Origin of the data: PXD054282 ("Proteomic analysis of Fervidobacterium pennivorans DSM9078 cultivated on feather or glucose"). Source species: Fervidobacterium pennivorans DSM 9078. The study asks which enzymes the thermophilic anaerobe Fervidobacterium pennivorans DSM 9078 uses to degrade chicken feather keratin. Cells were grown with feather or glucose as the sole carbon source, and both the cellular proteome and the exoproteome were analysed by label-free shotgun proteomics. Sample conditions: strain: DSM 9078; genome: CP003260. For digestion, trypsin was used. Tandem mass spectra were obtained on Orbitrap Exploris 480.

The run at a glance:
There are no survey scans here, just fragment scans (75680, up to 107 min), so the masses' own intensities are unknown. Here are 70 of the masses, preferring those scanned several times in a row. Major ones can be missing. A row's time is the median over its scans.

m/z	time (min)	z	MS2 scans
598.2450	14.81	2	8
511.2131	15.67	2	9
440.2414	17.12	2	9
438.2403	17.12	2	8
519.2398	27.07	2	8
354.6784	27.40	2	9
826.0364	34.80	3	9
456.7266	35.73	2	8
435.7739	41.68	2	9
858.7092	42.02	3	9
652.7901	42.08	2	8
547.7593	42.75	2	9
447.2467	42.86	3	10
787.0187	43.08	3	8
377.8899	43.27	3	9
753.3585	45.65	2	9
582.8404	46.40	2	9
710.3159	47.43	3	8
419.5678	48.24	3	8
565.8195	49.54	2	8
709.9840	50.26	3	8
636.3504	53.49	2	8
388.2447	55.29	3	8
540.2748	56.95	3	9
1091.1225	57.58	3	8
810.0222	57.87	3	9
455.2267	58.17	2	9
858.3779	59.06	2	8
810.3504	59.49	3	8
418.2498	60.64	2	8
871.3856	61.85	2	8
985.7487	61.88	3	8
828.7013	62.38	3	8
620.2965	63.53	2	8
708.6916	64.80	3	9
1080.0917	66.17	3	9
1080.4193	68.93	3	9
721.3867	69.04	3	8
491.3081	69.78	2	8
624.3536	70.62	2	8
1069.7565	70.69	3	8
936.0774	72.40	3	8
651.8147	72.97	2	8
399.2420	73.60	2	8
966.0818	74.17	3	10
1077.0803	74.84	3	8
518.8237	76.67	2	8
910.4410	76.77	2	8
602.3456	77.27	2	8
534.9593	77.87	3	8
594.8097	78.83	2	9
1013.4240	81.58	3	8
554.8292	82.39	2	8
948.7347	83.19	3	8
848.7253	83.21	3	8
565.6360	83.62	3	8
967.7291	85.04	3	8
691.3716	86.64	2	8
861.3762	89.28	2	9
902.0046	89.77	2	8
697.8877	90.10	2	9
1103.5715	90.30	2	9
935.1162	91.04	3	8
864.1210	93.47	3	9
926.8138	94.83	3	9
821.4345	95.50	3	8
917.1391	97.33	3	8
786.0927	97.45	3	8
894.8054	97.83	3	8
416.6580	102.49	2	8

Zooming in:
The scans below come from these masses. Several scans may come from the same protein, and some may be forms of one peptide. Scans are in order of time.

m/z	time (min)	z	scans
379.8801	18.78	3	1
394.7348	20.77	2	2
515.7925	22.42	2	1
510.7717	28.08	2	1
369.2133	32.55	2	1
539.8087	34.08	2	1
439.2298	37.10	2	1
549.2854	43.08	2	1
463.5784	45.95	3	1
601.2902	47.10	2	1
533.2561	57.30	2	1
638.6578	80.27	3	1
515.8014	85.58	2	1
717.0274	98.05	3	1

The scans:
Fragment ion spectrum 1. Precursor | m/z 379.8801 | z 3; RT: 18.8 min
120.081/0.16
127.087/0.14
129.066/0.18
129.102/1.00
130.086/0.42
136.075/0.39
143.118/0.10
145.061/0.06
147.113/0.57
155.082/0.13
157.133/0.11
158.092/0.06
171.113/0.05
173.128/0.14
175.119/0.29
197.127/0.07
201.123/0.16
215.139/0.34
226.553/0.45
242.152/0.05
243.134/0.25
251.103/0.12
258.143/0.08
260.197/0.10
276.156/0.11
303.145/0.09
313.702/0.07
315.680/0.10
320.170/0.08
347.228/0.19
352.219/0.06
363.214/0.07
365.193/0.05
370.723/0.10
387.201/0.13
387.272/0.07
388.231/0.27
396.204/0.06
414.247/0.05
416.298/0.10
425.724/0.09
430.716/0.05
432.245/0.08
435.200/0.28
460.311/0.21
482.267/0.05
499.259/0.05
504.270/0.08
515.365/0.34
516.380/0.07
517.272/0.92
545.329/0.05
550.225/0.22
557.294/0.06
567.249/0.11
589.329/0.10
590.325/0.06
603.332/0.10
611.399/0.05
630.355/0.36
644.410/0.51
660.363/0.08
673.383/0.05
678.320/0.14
Rank 1: YRDDKLSIK
ID confidence: 99%
Could also be: none found
Ion assignments: 129.102 = y1-H2O, 147.113 = y1, 130.086 = y1-NH3, 136.075 = imm Y, 435.200 = b3, 550.225 = b4, 460.311 = y4, 347.228 = y3, 678.320 = b5, 387.201 = b6-H2O^2, 260.197 = y2, 303.145 = b2-NH3, 320.170 = b2, 352.219 = y6^2, 396.204 = b6^2, 430.716 = b7-H2O^2

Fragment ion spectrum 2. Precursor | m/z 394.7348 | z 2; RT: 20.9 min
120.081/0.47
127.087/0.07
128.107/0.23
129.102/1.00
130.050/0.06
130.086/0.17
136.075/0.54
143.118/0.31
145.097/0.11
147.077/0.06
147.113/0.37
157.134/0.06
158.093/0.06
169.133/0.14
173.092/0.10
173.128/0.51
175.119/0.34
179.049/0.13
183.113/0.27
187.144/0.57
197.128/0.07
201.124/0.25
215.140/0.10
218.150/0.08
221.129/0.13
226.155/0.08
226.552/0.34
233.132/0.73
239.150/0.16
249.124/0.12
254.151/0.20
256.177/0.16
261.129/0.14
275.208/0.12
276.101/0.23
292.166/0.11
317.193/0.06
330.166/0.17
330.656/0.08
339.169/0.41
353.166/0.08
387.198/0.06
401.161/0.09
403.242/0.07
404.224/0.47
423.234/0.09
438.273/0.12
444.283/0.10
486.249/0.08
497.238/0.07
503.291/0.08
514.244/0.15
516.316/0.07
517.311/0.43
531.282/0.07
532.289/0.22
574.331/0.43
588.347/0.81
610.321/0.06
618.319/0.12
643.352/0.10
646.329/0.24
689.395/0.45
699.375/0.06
Rank 1: VTALSAAR
ID confidence: 99%
Could also be: none found
Ion assignments: 588.347 = y6, 173.128 = a2, 404.224 = y4, 689.395 = y7, 517.311 = y5, 175.119 = y1, 183.113 = b2-H2O, 201.124 = b2, 254.151 = b3-H2O, 317.193 = y3, 387.198 = y4-NH3, 158.093 = y1-NH3

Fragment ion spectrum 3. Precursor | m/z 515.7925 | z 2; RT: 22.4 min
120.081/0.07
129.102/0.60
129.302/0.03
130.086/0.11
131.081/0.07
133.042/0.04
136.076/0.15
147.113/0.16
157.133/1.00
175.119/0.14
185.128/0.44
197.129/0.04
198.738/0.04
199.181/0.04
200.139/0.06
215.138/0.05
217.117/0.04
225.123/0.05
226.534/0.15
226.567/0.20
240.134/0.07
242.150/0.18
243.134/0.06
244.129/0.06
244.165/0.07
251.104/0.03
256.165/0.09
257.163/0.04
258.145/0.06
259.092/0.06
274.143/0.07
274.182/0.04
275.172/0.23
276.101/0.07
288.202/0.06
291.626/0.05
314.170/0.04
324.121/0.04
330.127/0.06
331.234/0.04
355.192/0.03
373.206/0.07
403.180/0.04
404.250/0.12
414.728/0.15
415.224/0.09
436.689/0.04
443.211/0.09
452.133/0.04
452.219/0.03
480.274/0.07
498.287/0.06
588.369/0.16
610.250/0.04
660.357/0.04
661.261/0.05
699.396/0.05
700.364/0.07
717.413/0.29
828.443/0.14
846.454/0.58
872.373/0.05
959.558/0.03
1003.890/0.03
Rank 1: ALEEALKEK
ID confidence: 99%
Could also be: none found
Ion assignments: 157.133 = a2, 129.102 = y1-H2O, 846.454 = y7, 185.128 = b2, 717.413 = y6, 588.369 = y5, 147.113 = y1, 414.728 = y7-H2O^2, 828.443 = y7-H2O, 404.250 = y3, 130.086 = y1-NH3, 443.211 = b4, 480.274 = y8^2, 258.145 = y2-H2O, 259.092 = int EE, 330.127 = int EEA, 243.134 = int LE, 215.138 = int LE-CO, 699.396 = y6-H2O, 225.123 = int LE-H2O, 314.170 = b3

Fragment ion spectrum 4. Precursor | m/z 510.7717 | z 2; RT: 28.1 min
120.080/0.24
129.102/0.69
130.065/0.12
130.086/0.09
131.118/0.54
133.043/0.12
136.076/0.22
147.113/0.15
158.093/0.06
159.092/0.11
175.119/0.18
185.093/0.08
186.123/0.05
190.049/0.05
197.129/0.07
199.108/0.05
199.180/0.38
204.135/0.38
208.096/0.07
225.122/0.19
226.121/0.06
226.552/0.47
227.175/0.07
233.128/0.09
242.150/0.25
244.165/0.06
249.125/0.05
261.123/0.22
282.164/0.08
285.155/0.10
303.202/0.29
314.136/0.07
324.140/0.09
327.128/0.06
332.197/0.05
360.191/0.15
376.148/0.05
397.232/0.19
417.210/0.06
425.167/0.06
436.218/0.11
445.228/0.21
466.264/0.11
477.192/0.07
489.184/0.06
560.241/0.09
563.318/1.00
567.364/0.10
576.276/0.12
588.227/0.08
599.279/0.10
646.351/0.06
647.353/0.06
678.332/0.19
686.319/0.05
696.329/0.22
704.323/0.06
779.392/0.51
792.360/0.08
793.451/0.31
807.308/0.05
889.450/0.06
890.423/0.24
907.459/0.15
Rank 1: IQTDPYVGK
ID confidence: 99%
Could also be: none found
Ion assignments: 563.318 = y5, 129.102 = y1-H2O, 779.392 = y7, 204.135 = y2, 303.202 = y3, 242.150 = b2, 890.423 = y8-NH3, 136.076 = imm Y, 445.228 = y8-H2O^2, 225.122 = b2-NH3, 360.191 = int PYV, 147.113 = y1, 907.459 = y8, 466.264 = y4, 130.086 = y1-NH3, 282.164 = y5^2, 314.136 = int TDP, 889.450 = y8-H2O, 186.123 = y2-H2O, 376.148 = int DPY

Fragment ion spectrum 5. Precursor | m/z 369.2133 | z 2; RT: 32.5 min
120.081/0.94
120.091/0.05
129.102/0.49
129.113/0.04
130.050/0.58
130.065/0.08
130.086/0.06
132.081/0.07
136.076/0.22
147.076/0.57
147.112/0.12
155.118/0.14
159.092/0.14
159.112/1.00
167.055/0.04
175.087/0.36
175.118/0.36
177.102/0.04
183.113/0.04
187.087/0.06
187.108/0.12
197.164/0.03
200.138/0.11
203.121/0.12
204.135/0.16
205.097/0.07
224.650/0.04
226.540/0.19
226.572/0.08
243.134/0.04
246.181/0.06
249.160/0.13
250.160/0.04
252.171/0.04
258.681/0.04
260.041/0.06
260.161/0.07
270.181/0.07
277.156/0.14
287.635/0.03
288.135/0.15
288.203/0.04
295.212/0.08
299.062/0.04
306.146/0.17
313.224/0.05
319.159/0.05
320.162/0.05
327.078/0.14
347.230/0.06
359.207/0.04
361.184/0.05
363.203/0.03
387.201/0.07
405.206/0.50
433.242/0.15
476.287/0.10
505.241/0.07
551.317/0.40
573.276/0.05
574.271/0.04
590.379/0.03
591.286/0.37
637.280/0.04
Rank 1: SVGFTVK
ID confidence: 75%
Could also be: something unlisted, 25%
Ion assignments: 159.112 = a2, 120.081 = imm F, 129.102 = y1-H2O, 551.317 = y5, 306.146 = int GFT, 288.135 = int GFT-H2O, 147.112 = y1, 187.108 = b2, 476.287 = y4-H2O, 130.086 = y1-NH3, 347.230 = y3, 246.181 = y2

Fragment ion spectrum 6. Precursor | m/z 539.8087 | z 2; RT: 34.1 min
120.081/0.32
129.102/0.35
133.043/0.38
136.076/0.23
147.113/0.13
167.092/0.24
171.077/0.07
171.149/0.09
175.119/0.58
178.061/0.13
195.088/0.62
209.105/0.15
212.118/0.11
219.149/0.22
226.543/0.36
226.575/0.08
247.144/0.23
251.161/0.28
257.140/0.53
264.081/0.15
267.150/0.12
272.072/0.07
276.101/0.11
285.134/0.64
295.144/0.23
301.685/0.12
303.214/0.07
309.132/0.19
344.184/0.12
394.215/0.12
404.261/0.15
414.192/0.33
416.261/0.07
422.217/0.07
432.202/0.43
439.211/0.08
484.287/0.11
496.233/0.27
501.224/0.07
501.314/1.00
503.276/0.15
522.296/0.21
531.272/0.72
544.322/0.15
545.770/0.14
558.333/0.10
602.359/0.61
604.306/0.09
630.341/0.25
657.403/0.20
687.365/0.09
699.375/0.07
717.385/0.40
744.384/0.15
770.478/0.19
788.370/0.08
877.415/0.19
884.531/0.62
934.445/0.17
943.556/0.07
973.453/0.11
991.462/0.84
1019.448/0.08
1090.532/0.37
Rank 1: GHNLLQAVAR
ID confidence: 99%
Could also be: none found
Ion assignments: 884.531 = y8, 195.088 = b2, 175.119 = y1, 167.092 = a2, 657.403 = y6, 770.478 = y7, 309.132 = b3, 544.322 = y5, 416.261 = y4, 422.217 = b4

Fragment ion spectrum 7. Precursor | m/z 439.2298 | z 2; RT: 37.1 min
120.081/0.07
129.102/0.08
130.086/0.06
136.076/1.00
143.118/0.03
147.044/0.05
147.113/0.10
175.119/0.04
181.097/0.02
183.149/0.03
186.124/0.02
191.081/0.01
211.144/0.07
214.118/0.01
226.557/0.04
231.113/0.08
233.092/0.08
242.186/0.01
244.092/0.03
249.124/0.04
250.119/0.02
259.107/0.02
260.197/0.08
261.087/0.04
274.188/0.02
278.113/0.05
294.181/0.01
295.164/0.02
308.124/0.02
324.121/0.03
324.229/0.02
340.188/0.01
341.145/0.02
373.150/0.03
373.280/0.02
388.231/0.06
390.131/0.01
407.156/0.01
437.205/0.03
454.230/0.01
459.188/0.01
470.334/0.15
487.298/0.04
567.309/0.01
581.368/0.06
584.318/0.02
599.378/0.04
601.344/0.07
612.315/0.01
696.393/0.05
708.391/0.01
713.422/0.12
Rank 1: EFNVNVR
ID confidence: 90%
Could also be: none found
Ion assignments: 120.081 = imm F, 601.344 = y5, 388.231 = y3, 249.124 = a2, 487.298 = y4, 175.119 = y1, 373.150 = b3-H2O, 259.107 = b2-H2O, 584.318 = y5-NH3, 274.188 = y2
Probably co-isolated: YNEPLLK (2+), giving 147.113 = y1, 260.197 = y2, 278.113 = b2, 373.280 = y3, 407.156 = b3, 470.334 = y4, 599.378 = y5, 713.422 = y6

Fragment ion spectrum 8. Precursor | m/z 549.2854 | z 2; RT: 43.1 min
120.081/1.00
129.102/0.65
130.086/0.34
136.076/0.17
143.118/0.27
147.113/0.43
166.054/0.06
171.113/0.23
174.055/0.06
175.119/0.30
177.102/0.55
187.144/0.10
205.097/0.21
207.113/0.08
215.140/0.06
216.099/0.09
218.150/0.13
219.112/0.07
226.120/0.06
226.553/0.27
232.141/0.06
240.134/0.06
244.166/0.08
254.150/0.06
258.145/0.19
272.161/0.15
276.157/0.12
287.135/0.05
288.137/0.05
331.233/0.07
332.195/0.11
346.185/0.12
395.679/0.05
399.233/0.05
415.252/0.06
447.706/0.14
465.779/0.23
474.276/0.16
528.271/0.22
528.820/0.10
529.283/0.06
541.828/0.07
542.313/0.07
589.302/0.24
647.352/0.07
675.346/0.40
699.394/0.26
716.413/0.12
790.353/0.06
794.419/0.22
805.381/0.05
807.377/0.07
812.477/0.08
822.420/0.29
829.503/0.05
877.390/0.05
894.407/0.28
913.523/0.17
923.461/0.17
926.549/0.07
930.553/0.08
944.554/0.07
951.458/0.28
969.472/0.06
Rank 1: RIEEFFEK
ID confidence: 95%
Could also be: none found
Ion assignments: 120.081 = imm F, 129.102 = y1-H2O, 147.113 = y1, 675.346 = b5, 130.086 = y1-NH3, 822.420 = b6, 951.458 = b7, 528.271 = b4, 794.419 = a6, 258.145 = y2-H2O, 923.461 = y7-H2O, 276.157 = y2, 647.352 = a5, 805.381 = b6-NH3, 399.233 = b3

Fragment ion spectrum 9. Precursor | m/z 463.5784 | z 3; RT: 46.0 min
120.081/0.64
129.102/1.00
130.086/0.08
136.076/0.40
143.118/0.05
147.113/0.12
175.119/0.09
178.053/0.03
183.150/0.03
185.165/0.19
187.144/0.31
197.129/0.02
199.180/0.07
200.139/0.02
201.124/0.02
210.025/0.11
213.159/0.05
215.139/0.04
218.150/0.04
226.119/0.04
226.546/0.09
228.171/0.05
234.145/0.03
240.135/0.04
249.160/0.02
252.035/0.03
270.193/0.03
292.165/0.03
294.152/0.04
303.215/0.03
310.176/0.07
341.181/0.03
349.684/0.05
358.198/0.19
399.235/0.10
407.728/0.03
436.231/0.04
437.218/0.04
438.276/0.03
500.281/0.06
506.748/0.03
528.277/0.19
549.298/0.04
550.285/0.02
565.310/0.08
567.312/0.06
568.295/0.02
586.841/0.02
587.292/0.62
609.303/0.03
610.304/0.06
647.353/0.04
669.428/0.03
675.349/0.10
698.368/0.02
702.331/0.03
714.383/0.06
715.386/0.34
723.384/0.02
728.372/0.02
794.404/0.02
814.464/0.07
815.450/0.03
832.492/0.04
Compared with scan 8, this peptide measures about 291.16 Da heavier. Shared peaks include that scan's b3, b4, b5 and y1. Shifted by that mass: scan 8's y2 to 567.312 (y4 here).
Rank 1: RIEEFFEKYK
ID confidence: 99%
Could also be: none found
Ion assignments: 129.102 = y1-H2O, 120.081 = imm F, 136.076 = imm Y, 528.277 = b4, 147.113 = y1, 675.349 = b5, 399.235 = b3, 130.086 = y1-NH3, 310.176 = y2, 567.312 = y4, 714.383 = y5, 500.281 = a4, 647.353 = a5, 549.298 = y4-H2O, 270.193 = b2, 438.276 = y3, 292.165 = y2-H2O, 550.285 = y4-NH3

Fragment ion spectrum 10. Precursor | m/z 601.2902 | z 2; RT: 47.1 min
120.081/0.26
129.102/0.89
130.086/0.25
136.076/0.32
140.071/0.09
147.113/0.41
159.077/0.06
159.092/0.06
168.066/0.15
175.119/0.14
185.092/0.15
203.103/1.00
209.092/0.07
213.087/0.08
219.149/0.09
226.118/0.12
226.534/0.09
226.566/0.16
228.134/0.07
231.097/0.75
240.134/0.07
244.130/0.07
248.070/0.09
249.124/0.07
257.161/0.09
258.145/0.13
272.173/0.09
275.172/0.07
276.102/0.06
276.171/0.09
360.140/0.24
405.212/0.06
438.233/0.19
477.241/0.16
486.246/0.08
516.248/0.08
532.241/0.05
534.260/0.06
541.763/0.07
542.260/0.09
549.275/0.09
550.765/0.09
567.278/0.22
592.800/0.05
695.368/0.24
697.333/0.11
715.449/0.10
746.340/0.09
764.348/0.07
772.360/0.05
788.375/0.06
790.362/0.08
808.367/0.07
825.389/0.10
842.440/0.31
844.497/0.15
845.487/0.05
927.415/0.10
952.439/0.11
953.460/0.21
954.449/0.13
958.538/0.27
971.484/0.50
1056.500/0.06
Rank 1: EKFETQYEK
ID confidence: 70%
Could also be: something unlisted, 30%
Ion assignments: 129.102 = y1-H2O, 147.113 = y1, 136.076 = imm Y, 120.081 = imm F, 130.086 = y1-NH3, 567.278 = y4, 258.145 = b2, 927.415 = y7-NH3, 746.340 = b6-NH3, 549.275 = y4-H2O, 516.248 = b4-H2O, 240.134 = b2-H2O, 534.260 = b4, 405.212 = b3

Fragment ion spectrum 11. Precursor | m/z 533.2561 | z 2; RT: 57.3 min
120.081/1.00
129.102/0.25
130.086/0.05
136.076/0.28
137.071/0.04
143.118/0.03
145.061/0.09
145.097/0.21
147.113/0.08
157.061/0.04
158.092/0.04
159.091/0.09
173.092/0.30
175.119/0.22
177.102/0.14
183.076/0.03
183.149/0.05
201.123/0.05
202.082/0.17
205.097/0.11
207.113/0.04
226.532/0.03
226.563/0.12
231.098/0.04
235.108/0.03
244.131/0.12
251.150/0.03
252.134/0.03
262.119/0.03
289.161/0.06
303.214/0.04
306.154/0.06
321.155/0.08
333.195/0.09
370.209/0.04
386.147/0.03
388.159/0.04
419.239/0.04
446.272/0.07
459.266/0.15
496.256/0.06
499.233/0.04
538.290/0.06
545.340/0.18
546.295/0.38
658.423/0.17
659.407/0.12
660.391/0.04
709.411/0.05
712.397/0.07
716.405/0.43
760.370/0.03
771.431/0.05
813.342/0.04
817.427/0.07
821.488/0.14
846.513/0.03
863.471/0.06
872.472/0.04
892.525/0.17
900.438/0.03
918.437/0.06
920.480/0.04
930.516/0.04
Rank 1: unassigned
Several fragments fit a peptide of similar m/z: TAAYIVAISR (2+), giving 173.092 = b2, 175.119 = y1, 244.131 = b3, 446.272 = y4, 545.340 = y5, 658.423 = y6, 821.488 = y7, 892.525 = y8

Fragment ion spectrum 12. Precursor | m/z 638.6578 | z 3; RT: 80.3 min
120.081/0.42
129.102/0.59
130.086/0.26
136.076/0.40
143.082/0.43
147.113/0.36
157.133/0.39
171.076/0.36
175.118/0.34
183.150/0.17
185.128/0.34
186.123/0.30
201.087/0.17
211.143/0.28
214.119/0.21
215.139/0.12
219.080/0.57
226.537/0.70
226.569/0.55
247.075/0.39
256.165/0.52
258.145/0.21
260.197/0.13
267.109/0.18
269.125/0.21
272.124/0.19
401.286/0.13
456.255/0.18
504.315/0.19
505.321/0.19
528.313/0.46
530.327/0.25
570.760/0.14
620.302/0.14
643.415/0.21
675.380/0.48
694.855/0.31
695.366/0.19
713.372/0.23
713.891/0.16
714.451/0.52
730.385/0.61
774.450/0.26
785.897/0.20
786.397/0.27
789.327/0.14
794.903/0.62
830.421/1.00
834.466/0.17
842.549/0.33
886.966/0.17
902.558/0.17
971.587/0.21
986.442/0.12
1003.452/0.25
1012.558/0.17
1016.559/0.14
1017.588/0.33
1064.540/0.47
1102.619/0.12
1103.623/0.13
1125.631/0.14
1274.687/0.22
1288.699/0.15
Rank 1: DMIEHYITHVFPNGLK
ID confidence: 99%
Could also be: none found
Ion assignments: 129.102 = y1-H2O, 219.080 = a2, 675.380 = y6, 528.313 = y5, 120.081 = imm F, 136.076 = imm Y, 247.075 = b2, 147.113 = y1, 774.450 = y7, 130.086 = y1-NH3, 1003.452 = b8, 269.125 = int PNG, 456.255 = y8^2, 1012.558 = y9, 1288.699 = y11, 620.302 = b10^2, 1125.631 = y10, 570.760 = b9^2, 789.327 = b6, 260.197 = y2
Probably co-isolated: AALAEANGDMEKAIEILR (3+), giving 143.082 = b2, 175.118 = y1, 256.165 = b3, 401.286 = y3, 530.327 = y4, 643.415 = y5, 714.451 = y6, 842.549 = y7, 971.587 = y8

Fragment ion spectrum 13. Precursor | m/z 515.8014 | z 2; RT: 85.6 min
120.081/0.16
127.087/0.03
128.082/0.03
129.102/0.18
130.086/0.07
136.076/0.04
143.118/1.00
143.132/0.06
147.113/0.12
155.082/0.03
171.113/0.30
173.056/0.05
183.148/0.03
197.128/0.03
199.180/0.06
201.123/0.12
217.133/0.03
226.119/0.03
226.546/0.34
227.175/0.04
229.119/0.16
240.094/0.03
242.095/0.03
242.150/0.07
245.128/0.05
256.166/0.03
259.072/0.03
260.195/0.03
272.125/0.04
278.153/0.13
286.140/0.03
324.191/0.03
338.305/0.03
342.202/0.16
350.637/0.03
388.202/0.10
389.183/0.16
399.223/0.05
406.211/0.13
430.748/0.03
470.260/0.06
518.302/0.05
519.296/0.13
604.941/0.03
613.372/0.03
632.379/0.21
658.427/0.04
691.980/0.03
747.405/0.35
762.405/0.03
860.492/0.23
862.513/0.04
Rank 1: GIIDLIQMK
ID confidence: 99%
Could also be: none found
Ion assignments: 143.118 = a2, 747.405 = y6, 171.113 = b2, 860.492 = y7, 632.379 = y5, 129.102 = y1-H2O, 342.202 = int IID, 389.183 = y3-NH3, 229.119 = int ID, 406.211 = y3, 278.153 = y2, 519.296 = y4, 147.113 = y1, 201.123 = int ID-CO, 388.202 = y3-H2O, 130.086 = y1-NH3, 242.150 = int IQ, 470.260 = int DLIQ, 199.180 = int II-CO, 399.223 = b4, 227.175 = int II, 430.748 = y7^2

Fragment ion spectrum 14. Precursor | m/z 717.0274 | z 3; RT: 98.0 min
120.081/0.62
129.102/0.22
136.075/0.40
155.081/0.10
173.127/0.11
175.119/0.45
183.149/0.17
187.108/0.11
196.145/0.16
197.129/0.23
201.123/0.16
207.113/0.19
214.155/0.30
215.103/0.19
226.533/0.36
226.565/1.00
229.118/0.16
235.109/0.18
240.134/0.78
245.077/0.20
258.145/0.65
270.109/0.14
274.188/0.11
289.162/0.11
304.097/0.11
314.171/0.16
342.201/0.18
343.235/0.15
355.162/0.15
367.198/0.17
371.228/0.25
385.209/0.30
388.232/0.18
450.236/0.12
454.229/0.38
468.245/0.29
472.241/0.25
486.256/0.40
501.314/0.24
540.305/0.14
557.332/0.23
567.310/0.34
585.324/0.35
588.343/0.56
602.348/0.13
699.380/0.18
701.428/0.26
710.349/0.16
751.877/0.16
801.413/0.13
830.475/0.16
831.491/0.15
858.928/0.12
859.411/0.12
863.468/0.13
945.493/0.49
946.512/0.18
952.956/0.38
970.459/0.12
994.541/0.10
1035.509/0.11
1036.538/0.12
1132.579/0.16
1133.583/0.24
Rank 1: EALAIYADEDIDEISQVVR
ID confidence: 99%
Could also be: none found
Ion assignments: 588.343 = y5, 945.493 = y8, 175.119 = y1, 136.075 = imm Y, 385.209 = b4, 701.428 = y6, 501.314 = y4, 367.198 = b4-H2O, 830.475 = y7, 314.171 = b3, 274.188 = y2

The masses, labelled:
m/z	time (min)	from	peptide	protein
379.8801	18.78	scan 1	YRDDKLSIK	Type I restriction enzyme endonuclease subunit (H9UAZ7)
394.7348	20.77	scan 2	VTALSAAR	LPP20 lipoprotein (H9UBZ8)
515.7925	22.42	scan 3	ALEEALKEK	Type I restriction enzyme endonuclease subunit (H9UAZ7)
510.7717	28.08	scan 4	IQTDPYVGK	fusA
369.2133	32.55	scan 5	SVGFTVK (uncertain)	Type I restriction enzyme endonuclease subunit (H9UAZ7), if the peptide is right
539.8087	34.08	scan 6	GHNLLQAVAR	Type I restriction enzyme endonuclease subunit (H9UAZ7)
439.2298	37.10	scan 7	EFNVNVR	fusA
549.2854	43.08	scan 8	RIEEFFEK	Type I restriction enzyme endonuclease subunit (H9UAZ7)
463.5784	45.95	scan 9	RIEEFFEKYK	Type I restriction enzyme endonuclease subunit (H9UAZ7)
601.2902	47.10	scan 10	EKFETQYEK (uncertain)	a variant or close relative of LPP20 lipoprotein (H9UBZ8), if the peptide is right
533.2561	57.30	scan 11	not assigned	-
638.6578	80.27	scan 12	DMIEHYITHVFPNGLK	Type I restriction enzyme endonuclease subunit (H9UAZ7)
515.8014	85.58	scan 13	GIIDLIQMK	fusA
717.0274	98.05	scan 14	EALAIYADEDIDEISQVVR	Type I restriction enzyme endonuclease subunit (H9UAZ7)

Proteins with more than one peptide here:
- Scans 1, 3, 6, 8, 9, 12 and 14: 7 peptides of Type I restriction enzyme endonuclease subunit (Ferpe_0555, H9UAZ7). These scans cover residues 547-562, 579-587, 684-693, 718-736, 751-760 and 825-833 of its 1068 residues. Scan 5 may belong here too.
- Scans 4, 7 and 13: 3 peptides of Elongation factor G (fusA, H9UDA0). These scans cover residues 178-186, 318-326 and 470-476 of its 692 residues.